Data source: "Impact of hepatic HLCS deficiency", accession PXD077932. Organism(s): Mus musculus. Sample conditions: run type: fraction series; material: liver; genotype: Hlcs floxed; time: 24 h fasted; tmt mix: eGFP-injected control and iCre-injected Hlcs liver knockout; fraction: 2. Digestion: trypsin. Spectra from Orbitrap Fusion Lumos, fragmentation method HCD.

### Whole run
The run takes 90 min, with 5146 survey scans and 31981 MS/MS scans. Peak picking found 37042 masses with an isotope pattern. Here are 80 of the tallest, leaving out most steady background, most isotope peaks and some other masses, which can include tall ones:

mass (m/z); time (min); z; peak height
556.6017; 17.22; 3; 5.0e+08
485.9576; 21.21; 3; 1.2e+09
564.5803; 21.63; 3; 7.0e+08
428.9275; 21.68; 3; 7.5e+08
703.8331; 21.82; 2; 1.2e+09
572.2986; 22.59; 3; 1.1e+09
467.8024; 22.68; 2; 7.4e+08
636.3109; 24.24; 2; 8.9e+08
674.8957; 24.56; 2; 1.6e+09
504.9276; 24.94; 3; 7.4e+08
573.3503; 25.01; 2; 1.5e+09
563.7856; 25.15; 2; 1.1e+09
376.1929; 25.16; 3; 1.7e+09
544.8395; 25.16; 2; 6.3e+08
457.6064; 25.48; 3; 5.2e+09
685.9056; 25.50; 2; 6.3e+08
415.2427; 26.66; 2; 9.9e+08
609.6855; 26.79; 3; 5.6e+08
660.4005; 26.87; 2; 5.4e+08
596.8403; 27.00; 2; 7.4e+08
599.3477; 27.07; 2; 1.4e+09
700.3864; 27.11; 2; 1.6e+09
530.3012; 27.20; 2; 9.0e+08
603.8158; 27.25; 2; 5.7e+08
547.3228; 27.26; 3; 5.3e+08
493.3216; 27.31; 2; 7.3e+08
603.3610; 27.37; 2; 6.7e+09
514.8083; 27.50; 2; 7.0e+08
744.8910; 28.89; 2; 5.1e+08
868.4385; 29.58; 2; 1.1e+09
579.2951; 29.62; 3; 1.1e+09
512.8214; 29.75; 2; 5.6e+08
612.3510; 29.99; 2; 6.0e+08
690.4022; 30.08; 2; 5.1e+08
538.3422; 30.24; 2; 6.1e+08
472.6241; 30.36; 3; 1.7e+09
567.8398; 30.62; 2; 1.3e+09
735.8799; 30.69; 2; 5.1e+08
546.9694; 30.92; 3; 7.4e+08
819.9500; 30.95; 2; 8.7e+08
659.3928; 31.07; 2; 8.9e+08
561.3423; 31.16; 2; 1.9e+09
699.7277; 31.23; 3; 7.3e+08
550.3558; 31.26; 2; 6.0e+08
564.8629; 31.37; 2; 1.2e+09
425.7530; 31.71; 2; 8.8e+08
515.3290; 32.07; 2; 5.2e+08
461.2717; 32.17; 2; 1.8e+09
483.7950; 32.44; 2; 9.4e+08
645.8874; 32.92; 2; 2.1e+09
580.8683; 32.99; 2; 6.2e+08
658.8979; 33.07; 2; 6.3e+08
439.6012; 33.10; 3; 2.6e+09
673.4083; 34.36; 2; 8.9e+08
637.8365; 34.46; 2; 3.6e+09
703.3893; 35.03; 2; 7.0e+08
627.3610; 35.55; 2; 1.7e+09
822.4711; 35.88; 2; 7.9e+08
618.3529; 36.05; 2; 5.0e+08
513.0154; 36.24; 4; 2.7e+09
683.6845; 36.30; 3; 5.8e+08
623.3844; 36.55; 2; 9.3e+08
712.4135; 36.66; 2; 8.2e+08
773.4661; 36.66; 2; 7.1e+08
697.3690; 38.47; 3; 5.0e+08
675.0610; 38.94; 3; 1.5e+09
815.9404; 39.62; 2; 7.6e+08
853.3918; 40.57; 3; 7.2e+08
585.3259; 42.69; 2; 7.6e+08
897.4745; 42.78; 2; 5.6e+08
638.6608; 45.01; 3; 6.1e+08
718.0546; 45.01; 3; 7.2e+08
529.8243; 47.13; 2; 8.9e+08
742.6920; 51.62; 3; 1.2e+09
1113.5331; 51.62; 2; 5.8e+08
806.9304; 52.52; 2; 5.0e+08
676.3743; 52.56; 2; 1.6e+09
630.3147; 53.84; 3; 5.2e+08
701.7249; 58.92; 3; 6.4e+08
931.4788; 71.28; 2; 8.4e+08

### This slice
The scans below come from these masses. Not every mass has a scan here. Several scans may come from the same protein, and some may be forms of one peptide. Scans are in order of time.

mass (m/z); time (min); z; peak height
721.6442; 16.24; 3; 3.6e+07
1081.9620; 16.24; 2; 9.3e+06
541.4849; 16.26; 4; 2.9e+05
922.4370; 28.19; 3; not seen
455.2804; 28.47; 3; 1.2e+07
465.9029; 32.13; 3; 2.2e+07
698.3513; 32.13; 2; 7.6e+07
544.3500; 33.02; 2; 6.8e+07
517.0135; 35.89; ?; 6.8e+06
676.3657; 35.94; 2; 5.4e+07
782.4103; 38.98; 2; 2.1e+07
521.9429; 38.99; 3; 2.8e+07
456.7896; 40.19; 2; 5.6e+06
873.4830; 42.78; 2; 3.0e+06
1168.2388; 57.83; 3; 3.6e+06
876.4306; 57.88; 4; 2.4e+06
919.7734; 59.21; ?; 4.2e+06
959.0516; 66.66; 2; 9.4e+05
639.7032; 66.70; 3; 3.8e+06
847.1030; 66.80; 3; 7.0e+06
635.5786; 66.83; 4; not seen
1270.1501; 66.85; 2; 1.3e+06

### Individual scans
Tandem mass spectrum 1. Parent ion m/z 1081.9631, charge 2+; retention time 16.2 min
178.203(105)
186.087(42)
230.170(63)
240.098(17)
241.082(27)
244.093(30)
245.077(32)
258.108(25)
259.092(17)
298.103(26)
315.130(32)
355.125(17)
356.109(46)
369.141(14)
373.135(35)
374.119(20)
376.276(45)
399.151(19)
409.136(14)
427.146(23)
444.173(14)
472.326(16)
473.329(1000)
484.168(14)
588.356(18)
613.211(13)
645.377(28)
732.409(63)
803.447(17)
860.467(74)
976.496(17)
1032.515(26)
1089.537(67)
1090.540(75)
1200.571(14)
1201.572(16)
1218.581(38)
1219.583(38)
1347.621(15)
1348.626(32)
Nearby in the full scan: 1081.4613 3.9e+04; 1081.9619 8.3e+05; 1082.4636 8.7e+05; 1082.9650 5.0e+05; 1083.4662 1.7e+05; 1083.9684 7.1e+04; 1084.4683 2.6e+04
Assignments: 473.329: y2 | 1090.540: y10 isotope | 860.467: y7 | 1089.537: y10 | 732.409: y5 | 230.170: intact tag | 356.109: internal EED-H2O | 376.276: y1 | 186.087: b2 | 1219.583: y11 isotope | 1218.581: y11 | 373.135: internal NEE | 315.130: b3 | 245.077: internal ED | 244.093: internal NE | 645.377: y4 | 241.082: internal EE-H2O | 298.103: b3-NH3 | 1032.515: y9 | 258.108: internal EQ | 427.146: b4-NH3 | 374.119: internal EED | 588.356: y3 | 355.125: internal NEE-H2O | 803.447: y6 | 240.098: internal EQ-H2O | 259.092: internal EE | 1201.572: y11-H2O isotope | 1347.621: y12 | 1200.571: y11-H2O | 444.173: b4
Candidate: ANEEDEQEEGGDGASGDPK[+229.1629] (near certain)

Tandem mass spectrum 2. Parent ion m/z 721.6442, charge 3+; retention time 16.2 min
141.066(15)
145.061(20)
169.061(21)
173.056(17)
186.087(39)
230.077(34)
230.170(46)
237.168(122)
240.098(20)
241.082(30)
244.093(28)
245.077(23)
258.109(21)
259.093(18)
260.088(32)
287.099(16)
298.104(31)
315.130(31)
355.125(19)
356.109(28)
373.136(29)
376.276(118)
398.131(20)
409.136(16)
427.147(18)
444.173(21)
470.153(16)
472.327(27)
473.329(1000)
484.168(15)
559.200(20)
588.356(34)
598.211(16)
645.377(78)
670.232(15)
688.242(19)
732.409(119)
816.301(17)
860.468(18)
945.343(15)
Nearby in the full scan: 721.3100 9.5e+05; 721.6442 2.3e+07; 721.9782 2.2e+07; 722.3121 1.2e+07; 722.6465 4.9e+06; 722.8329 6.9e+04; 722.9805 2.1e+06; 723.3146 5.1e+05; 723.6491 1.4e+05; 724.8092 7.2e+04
Same neutral mass as scan 1, in a different charge state and at about the same time. The peaks in common include scan 1's b3, b4, y1, y2, y3, y4, y5 and y7.
Assignments: 473.329: y2 | 237.168: y2++ | 732.409: y5 | 376.276: y1 | 645.377: y4 | 230.170: intact tag | 186.087: b2 | 588.356: y3 | 230.077: internal GGD | 260.088: internal SGD | 298.104: b3-NH3 | 315.130: b3 | 241.082: internal EE-H2O | 373.136: internal NEE | 244.093: internal NE | 245.077: internal ED | 444.173: b4 | 169.061: b2-NH3 | 258.109: internal EQ | 145.061: internal SG | 559.200: b5 | 240.098: internal EQ-H2O | 688.242: b6 | 355.125: internal NEE-H2O | 860.468: y7 | 427.147: b4-NH3 | 259.093: internal EE | 816.301: b7 | 173.056: internal GD | 287.099: internal GGDG | 670.232: b6-H2O | 945.343: b8
Candidate: ANEEDEQEEGGDGASGDPK[+229.1629] (near certain)

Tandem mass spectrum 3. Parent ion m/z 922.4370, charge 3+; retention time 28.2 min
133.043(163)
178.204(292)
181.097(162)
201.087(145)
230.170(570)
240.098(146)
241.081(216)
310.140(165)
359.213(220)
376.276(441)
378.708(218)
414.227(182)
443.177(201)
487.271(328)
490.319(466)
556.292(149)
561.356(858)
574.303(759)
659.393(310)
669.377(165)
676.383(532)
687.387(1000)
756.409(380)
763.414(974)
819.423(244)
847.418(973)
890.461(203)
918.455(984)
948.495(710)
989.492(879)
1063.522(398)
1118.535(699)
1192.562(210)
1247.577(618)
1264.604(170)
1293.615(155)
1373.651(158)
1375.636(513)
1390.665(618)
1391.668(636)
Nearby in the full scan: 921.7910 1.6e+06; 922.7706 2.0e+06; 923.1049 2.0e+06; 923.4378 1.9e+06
Assignments: 687.387: b4 | 918.455: b6 | 763.414: y5 | 847.418: b5 | 989.492: b7 | 561.356: y3 | 574.303: b3 | 948.495: y7 | 1118.535: b8 | 1391.668: y11 isotope | 1247.577: b9 | 1390.665: y11 | 230.170: intact tag | 676.383: y4 | 1375.636: b10 | 490.319: y2 | 376.276: y1 | 1063.522: y8 | 487.271: b2 | 659.393: a4 | 819.423: a5 | 359.213: b1 | 1192.562: y9 | 890.461: a6 | 443.177: internal PTED | 669.377: b4-H2O | 133.043: imm C(cam) | 1293.615: y10 | 556.292: b3-H2O | 201.087: internal AE
Candidate: [+229.1629]-EQSIC[+57.0215]AAEEQPTEDGQSDANK[+229.1629] (near certain)

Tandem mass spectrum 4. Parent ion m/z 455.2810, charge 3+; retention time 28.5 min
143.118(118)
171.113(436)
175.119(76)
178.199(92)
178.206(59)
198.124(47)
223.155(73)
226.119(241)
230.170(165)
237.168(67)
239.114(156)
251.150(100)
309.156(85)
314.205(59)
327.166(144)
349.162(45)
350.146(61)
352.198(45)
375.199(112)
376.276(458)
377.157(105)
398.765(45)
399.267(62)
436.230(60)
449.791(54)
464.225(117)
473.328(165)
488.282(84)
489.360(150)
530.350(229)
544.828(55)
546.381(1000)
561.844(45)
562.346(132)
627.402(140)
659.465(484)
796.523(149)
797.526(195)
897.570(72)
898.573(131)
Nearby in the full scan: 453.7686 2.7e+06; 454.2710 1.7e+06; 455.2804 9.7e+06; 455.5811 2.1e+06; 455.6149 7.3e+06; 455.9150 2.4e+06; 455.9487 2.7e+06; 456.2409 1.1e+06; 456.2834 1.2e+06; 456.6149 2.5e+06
Assignments: 546.381: y3 | 659.465: y4 | 376.276: y1 | 171.113: b2 | 226.119: internal PQ | 230.170: intact tag | 239.114: internal TH | 489.360: y2 | 796.523: y5 | 327.166: internal PQT | 143.118: a2 | 464.225: internal PQTH | 251.150: internal HL | 309.156: internal PQT-H2O | 223.155: internal HL-CO | 897.570: y6 | 198.124: internal PQ-CO | 352.198: internal THL | 561.844: y8++ | 398.765: y5++
Candidate: LGAPQTHLGLK[+229.1629] (near certain)

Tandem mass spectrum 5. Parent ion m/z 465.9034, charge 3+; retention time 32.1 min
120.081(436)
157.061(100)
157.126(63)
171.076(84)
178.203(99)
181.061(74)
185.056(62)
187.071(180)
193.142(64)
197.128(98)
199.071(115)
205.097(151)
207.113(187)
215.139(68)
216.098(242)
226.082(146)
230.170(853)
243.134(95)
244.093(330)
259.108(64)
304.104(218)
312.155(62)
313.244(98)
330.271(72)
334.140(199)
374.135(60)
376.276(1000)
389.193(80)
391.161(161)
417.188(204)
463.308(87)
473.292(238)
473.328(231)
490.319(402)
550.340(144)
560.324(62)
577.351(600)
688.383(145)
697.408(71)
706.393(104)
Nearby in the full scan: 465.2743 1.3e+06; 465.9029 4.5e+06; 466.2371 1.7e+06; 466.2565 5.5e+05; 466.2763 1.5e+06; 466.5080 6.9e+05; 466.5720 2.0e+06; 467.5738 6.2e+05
Assignments: 376.276: y1 | 230.170: intact tag | 577.351: y3 | 120.081: imm F | 490.319: y2 | 244.093: b2 | 216.098: a2 | 473.292: y2-NH3 | 334.140: internal EFG | 187.071: internal GE | 391.161: b3 | 205.097: internal FG | 226.082: b2-H2O | 688.383: y4-H2O | 706.393: y4 | 243.134: internal EL | 215.139: internal EL-CO | 560.324: y3-NH3 | 374.135: b3-NH3
Candidate: NEFGELESNK[+229.1629] (near certain)

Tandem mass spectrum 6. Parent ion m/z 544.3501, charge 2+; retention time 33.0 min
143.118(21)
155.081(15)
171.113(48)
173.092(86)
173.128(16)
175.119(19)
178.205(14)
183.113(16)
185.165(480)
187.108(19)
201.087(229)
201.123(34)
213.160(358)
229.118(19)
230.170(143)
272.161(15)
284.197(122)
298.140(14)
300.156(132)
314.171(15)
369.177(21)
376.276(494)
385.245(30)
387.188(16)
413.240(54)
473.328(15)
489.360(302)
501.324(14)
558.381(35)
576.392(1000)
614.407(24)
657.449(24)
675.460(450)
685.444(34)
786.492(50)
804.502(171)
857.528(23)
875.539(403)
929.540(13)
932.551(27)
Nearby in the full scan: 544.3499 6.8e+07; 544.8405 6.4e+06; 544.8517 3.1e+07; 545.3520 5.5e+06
Assignments: 576.392: y3 | 376.276: y1 | 185.165: a2 | 675.460: y4 | 875.539: y6 | 213.160: b2 | 489.360: y2 | 201.087: internal AE | 804.502: y5 | 230.170: intact tag | 300.156: internal VAE | 284.197: b3 | 173.092: internal AE-CO | 413.240: b4 | 786.492: y5-H2O | 171.113: internal VA | 558.381: y3-H2O | 201.123: internal SL | 385.245: a4 | 657.449: y4-H2O | 857.528: y6-H2O | 143.118: internal VA-CO | 229.118: internal EV | 187.108: internal VS | 183.113: internal SL-H2O | 387.188: internal AEVS | 173.128: internal SL-CO
Candidate: LVAEVSLK[+229.1629] (near certain)

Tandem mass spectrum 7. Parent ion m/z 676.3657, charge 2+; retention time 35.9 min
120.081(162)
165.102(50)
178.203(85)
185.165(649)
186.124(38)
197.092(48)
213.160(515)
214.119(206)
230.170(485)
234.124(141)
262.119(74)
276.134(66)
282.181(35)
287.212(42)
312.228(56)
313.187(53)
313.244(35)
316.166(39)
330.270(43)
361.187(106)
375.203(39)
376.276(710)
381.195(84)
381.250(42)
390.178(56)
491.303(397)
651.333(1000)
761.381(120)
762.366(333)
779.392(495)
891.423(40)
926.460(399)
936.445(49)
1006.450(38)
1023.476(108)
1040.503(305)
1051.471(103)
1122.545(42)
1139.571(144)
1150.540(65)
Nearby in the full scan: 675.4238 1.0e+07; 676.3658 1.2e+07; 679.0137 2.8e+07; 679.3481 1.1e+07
Assignments: 651.333: y3 | 376.276: y1 | 185.165: a2 | 213.160: b2 | 779.392: y4 | 230.170: intact tag | 926.460: y5 | 491.303: y2 | 762.366: y4-NH3 | 1040.503: y6 | 214.119: internal VN | 120.081: imm F | 1139.571: y7 | 234.124: internal NF-CO | 761.381: y4-H2O | 1023.476: y6-NH3 | 361.187: internal VNF | 381.195: y4-H2O++ | 262.119: internal NF | 276.134: internal FQ | 390.178: internal NFQ | 312.228: b3 | 313.187: internal VVN | 1122.545: y7-NH3 | 186.124: internal VN-CO
Candidate: LVVNFQC[+57.0215]DK[+229.1629] (near certain)

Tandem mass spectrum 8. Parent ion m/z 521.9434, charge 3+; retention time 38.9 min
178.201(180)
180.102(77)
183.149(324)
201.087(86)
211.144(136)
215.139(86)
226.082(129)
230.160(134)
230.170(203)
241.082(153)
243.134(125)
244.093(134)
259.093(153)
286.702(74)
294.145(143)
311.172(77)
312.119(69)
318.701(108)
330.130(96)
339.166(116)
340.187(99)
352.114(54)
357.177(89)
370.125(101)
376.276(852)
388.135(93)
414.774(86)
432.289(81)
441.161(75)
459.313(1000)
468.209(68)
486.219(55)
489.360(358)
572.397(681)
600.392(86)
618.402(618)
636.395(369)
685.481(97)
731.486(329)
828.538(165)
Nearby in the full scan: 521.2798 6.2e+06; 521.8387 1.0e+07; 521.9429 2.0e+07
Assignments: 459.313: y2-CH4SO | 376.276: y1 | 572.397: y3-CH4SO | 636.395: y3 | 230.170: intact tag | 244.093: b2 | 226.082: b2-H2O | 339.166: b3-H2O | 318.701: y3++ | 370.125: internal EEE-H2O | 685.481: y4-CH4SO | 330.130: internal EEA | 388.135: internal EEE | 357.177: b3 | 286.702: y3-CH4SO++ | 312.119: internal EEA-H2O | 468.209: b4-H2O | 486.219: b4
Candidate: ENLEEEAIIM[+15.9949]K[+229.1629] (very likely); alternatively ENLEEEAIM[+15.9949]IK[+229.1629] (long shot)
Two adjacent residues could be the other way round.

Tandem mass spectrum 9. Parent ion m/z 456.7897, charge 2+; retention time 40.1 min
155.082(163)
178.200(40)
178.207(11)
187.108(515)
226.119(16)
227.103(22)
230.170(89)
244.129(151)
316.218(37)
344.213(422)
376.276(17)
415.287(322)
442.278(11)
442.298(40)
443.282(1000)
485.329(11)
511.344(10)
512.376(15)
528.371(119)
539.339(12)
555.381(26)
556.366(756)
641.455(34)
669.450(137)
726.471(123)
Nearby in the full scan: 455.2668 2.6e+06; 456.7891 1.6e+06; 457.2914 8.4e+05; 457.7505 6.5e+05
Assignments: 443.282: b2 | 556.366: b3 | 187.108: y2 | 344.213: b1 | 415.287: a2 | 155.082: internal GP | 244.129: y3 | 669.450: b4 | 726.471: b5 | 528.371: a3 | 230.170: intact tag | 316.218: a1 | 641.455: a4 | 226.119: y3-H2O | 539.339: b3-NH3
Candidate: [+229.1629]-NVIIGPA (near certain)

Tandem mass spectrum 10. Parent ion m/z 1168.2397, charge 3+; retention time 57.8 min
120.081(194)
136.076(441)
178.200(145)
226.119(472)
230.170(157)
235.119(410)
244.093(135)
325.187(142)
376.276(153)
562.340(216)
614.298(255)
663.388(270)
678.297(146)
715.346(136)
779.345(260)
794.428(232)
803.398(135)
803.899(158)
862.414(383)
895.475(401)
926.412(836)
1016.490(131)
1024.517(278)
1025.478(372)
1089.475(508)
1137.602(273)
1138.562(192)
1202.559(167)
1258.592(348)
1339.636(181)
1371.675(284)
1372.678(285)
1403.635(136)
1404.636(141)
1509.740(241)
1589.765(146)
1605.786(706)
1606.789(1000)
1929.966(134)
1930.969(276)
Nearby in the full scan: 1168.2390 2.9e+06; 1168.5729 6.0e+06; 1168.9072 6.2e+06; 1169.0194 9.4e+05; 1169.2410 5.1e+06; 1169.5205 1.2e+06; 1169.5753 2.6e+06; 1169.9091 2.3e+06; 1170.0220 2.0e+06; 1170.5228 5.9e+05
Assignments: 1606.789: b13-CH4SO | 926.412: b6 | 1605.786: y13 | 1089.475: b7 | 136.076: imm Y | 862.414: b6-CH4SO | 1025.478: b7-CH4SO | 1258.592: y10 | 1372.678: y11 isotope | 1371.675: y11 | 1930.969: b16-CH4SO | 779.345: b5 | 614.298: b4-CH4SO | 1509.740: b12-CH4SO | 120.081: imm F | 1138.562: b8-CH4SO | 1339.636: b10-CH4SO | 1202.559: b8 | 803.899: y13++ isotope | 230.170: intact tag | 678.297: b4 | 325.187: internal PQV | 1404.636: b10 isotope | 715.346: b5-CH4SO | 1403.635: b10 | 803.398: y13++ | 1929.966: y16 | 1016.490: y8
Candidate: [+229.1629]-AM[+15.9949]DDTFYLSNVAPQVPHLNQNAWNNLER (very likely)

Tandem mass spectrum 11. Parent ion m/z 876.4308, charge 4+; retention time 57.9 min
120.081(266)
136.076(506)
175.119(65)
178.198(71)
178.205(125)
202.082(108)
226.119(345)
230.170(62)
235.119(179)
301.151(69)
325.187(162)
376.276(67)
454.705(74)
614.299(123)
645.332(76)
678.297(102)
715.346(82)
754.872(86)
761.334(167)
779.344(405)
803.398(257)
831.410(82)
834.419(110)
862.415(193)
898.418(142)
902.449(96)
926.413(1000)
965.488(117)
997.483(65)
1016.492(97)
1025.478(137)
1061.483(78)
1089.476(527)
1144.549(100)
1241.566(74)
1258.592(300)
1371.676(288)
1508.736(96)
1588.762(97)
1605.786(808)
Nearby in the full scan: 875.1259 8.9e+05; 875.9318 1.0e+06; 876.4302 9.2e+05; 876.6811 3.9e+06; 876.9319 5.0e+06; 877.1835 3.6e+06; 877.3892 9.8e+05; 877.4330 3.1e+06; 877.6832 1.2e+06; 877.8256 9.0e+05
Same neutral mass as scan 10, at another charge and at about the same time. The peaks in common include that scan's b5, b6, b7, y8, y10, y11, y13 and y13++.
Assignments: 926.413: b6 | 1605.786: y13 | 1089.476: b7 | 136.076: imm Y | 779.344: b5 | 226.119: internal PQ | 1258.592: y10 | 1371.676: y11 | 120.081: imm F | 803.398: y13++ | 862.415: b6-CH4SO | 235.119: internal PH | 761.334: b5-H2O | 325.187: internal PQV | 898.418: a6 | 1025.478: b7-CH4SO | 614.299: b4-CH4SO | 965.488: y16++ | 202.082: internal SN | 678.297: b4 | 1144.549: y9 | 1016.492: y8 | 1588.762: y13-NH3 | 902.449: y7 | 1508.736: y12 | 754.872: y12++ | 715.346: b5-CH4SO | 831.410: y6 | 1061.483: a7 | 645.332: y5 | 1241.566: y10-NH3 | 301.151: internal SNV | 175.119: y1 | 230.170: intact tag
Candidate: [+229.1629]-AM[+15.9949]DDTFYLSNVAPQVPHLNQNAWNNLER (near certain)

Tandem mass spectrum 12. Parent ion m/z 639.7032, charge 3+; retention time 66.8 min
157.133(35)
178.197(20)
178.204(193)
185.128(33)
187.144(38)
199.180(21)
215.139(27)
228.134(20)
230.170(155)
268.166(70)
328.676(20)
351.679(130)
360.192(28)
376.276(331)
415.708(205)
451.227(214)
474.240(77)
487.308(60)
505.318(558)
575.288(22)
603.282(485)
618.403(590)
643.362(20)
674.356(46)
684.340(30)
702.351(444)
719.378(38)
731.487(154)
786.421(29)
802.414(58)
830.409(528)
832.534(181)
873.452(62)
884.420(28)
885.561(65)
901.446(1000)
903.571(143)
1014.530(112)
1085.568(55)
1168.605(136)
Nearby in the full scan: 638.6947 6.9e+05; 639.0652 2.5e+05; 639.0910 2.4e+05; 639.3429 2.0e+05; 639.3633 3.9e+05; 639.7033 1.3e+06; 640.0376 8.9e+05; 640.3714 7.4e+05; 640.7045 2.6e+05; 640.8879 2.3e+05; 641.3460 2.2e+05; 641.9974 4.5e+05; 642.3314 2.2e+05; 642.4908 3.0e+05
Assignments: 901.446: b6 | 618.403: y3 | 505.318: y2 | 830.409: b5 | 603.282: b3 | 702.351: b4 | 376.276: y1 | 832.534: y5 | 230.170: intact tag | 731.487: y4 | 903.571: y6 | 1168.605: b9-H2O | 1014.530: b7 | 474.240: b2 | 885.561: y6-H2O | 873.452: a6 | 487.308: y2-H2O | 802.414: a5 | 1085.568: b8 | 674.356: a4 | 187.144: internal TL-CO | 157.133: internal AI-CO | 185.128: internal AI | 684.340: b4-H2O | 884.420: b6-NH3 | 215.139: internal TL | 575.288: a3 | 228.134: internal VQ
Candidate: [+229.1629]-EDEVQAIATLIEK[+229.1629] (near certain)

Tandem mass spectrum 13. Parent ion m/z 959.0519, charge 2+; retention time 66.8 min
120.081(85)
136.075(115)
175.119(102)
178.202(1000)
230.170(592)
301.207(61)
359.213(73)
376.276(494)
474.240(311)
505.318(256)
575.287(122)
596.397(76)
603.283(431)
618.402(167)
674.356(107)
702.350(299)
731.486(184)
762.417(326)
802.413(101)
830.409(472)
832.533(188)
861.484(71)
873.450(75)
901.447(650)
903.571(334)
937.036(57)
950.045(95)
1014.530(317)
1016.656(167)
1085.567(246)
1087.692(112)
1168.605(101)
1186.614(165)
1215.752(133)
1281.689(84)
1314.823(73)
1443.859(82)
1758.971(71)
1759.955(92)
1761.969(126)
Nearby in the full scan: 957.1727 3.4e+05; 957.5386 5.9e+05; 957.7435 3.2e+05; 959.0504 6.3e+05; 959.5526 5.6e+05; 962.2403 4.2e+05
The same neutral mass as scan 12, in a different charge state and at about the same time. Recurring here: that scan's b7, b8, y1, y2, y3, y4, y5 and y6.
Assignments: 901.447: b6 | 230.170: intact tag | 376.276: y1 | 830.409: b5 | 603.283: b3 | 903.571: y6 | 1014.530: b7 | 474.240: b2 | 702.350: b4 | 505.318: y2 | 1085.567: b8 | 832.533: y5 | 731.486: y4 | 1016.656: y7 | 618.402: y3 | 1186.614: b9 | 1215.752: y9 | 575.287: a3 | 1087.692: y8 | 674.356: a4 | 1168.605: b9-H2O | 802.413: a5 | 950.045: p-H2O++ | 1281.689: b10-H2O | 1443.859: y11 | 873.450: a6 | 359.213: b1 | 1314.823: y10
Candidate: [+229.1629]-EDEVQAIATLIEK[+229.1629] (near certain)

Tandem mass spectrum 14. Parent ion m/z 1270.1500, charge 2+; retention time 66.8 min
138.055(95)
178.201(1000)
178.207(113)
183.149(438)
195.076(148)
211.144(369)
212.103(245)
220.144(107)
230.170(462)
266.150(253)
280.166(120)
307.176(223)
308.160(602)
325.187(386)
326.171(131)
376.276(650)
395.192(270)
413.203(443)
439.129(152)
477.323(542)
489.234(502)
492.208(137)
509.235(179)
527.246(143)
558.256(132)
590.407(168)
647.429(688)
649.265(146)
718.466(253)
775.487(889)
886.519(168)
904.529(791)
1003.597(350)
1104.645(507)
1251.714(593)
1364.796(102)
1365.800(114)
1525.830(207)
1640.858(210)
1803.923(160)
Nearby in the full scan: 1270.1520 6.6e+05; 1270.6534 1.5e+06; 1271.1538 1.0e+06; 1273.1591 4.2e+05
Assignments: 775.487: y6 | 904.529: y7 | 647.429: y4 | 376.276: y1 | 308.160: b3-NH3 | 1251.714: y10 | 477.323: y2 | 1104.645: y9 | 489.234: internal DPLY | 230.170: intact tag | 413.203: internal PLSD | 183.149: internal PL-CO | 325.187: b3 | 211.144: internal PL | 1003.597: y8 | 395.192: b4-NH3 | 718.466: y5 | 212.103: b2 | 307.176: b3-H2O | 509.235: b5-H2O | 590.407: y3 | 886.519: y7-H2O | 439.129: internal YDC[+57.0215] | 195.076: b2-NH3 | 649.265: internal PLYDC[+57.0215] | 527.246: b5 | 326.171: internal DPL | 1365.800: y11 isotope | 1364.796: y11
Candidate: NPLSDPLYDC[+57.0215]IFTVEGAGLTK[+229.1629] (near certain)

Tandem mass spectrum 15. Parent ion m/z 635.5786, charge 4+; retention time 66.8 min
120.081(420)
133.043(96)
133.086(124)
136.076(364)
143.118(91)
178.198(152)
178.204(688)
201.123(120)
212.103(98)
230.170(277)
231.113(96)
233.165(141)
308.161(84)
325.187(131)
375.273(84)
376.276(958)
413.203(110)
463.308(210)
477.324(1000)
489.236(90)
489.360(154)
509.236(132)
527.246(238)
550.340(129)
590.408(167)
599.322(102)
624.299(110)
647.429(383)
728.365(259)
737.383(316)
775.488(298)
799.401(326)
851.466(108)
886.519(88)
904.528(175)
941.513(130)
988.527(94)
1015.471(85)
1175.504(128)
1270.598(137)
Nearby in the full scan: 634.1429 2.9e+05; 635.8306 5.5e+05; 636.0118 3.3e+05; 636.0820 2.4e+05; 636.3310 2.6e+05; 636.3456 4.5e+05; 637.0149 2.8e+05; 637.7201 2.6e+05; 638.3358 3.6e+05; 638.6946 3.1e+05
Same neutral mass as scan 14, in a different charge state and at about the same time. Recurring here: scan 14's b3, b5, y1, y2, y3, y4, y6 and y7.
Assignments: 477.324: y2 | 376.276: y1 | 120.081: imm F | 647.429: y4 | 136.076: imm Y | 737.383: b7 | 775.488: y6 | 230.170: intact tag | 527.246: b5 | 904.528: y7 | 590.408: y3 | 509.236: b5-H2O | 325.187: b3 | 1175.504: b10 | 201.123: internal LS | 624.299: b6 | 413.203: internal PLSD | 212.103: b2 | 133.043: imm C(cam) | 489.236: internal DPLY | 886.519: y7-H2O | 1015.471: b9 | 308.161: b3-NH3
Candidate: NPLSDPLYDC[+57.0215]IFTVEGAGLTK[+229.1629] (near certain)

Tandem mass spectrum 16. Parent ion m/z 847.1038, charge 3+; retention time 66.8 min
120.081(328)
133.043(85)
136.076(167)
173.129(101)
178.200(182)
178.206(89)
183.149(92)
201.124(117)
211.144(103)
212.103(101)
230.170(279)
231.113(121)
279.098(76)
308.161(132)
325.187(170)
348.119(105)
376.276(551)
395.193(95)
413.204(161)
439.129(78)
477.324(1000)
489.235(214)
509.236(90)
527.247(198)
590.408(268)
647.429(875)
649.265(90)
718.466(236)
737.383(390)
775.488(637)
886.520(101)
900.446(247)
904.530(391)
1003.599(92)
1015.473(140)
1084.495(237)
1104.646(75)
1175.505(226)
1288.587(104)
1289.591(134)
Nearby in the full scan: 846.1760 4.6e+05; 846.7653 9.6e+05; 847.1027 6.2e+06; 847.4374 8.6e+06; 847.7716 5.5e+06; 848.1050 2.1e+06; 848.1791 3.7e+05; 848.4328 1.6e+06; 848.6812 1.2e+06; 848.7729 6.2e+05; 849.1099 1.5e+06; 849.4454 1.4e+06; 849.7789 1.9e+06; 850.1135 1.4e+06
Same neutral mass as scan 14, at another charge and at about the same time. The peaks in common include that scan's y2, y3, y4, y5, y6, y7, y8 and y9.
Assignments: 477.324: y2 | 647.429: y4 | 775.488: y6 | 376.276: y1 | 904.530: y7 | 737.383: b7 | 120.081: imm F | 230.170: intact tag | 590.408: y3 | 900.446: b8 | 718.466: y5 | 1175.505: b10 | 489.235: internal DPLY | 527.247: b5 | 325.187: b3 | 136.076: imm Y | 413.204: internal PLSD | 1015.473: b9 | 1289.591: b11 isotope | 308.161: b3-NH3 | 201.124: internal LS | 1288.587: b11 | 211.144: internal PL | 173.129: internal LS-CO | 212.103: b2 | 886.520: y7-H2O | 395.193: b4-NH3 | 1003.599: y8 | 183.149: internal PL-CO | 649.265: internal PLYDC[+57.0215] | 509.236: b5-H2O | 133.043: imm C(cam) | 439.129: internal YDC[+57.0215] | 279.098: internal YD | 1104.646: y9
Candidate: NPLSDPLYDC[+57.0215]IFTVEGAGLTK[+229.1629] (near certain)

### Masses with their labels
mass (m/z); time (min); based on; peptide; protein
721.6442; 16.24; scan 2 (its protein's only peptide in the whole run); ANEEDEQEEGGDGASGDPK[+229.1629]; Pdap1 (rests on one peptide)
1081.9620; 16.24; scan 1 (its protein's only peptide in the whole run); ANEEDEQEEGGDGASGDPK[+229.1629]; Pdap1 (rests on one peptide)
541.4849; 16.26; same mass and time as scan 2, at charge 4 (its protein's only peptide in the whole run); ANEEDEQEEGGDGASGDPK[+229.1629]; Pdap1 (rests on one peptide)
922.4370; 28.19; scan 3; [+229.1629]-EQSIC[+57.0215]AAEEQPTEDGQSDANK[+229.1629]; Sec63
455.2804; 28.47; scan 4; LGAPQTHLGLK[+229.1629]; Efhd2 (or a close relative)
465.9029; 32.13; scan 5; NEFGELESNK[+229.1629]; Tgm2
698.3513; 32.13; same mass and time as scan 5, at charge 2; NEFGELESNK[+229.1629]; Tgm2
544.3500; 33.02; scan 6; LVAEVSLK[+229.1629]; Tgm2
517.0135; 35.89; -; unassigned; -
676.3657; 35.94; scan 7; LVVNFQC[+57.0215]DK[+229.1629]; Tgm2
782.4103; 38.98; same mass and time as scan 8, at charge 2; ENLEEEAIIM[+15.9949]K[+229.1629]; Ndufa13
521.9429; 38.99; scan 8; ENLEEEAIIM[+15.9949]K[+229.1629]; Ndufa13
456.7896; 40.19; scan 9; [+229.1629]-NVIIGPA; Tgm2
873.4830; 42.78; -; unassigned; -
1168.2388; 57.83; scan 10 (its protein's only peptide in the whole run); [+229.1629]-AM[+15.9949]DDTFYLSNVAPQVPHLNQNAWNNLER; Endog (rests on one peptide)
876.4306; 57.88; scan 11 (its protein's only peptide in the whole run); [+229.1629]-AM[+15.9949]DDTFYLSNVAPQVPHLNQNAWNNLER; Endog (rests on one peptide)
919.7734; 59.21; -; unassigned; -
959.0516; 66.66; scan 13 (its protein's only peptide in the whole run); [+229.1629]-EDEVQAIATLIEK[+229.1629]; Ccdc43 (rests on one peptide)
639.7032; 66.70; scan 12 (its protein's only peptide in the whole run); [+229.1629]-EDEVQAIATLIEK[+229.1629]; Ccdc43 (rests on one peptide)
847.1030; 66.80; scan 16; NPLSDPLYDC[+57.0215]IFTVEGAGLTK[+229.1629]; Tgm2
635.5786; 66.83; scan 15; NPLSDPLYDC[+57.0215]IFTVEGAGLTK[+229.1629]; Tgm2
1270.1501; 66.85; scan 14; NPLSDPLYDC[+57.0215]IFTVEGAGLTK[+229.1629]; Tgm2

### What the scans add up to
- Scans 5, 6, 7, 9, 14, 15 and 16: 5 peptides of Protein-glutamine gamma-glutamyltransferase 2 (Tgm2, P21981). These scans cover residues 318-327, 602-630, 663-671 and 680-686 of its 686 residues.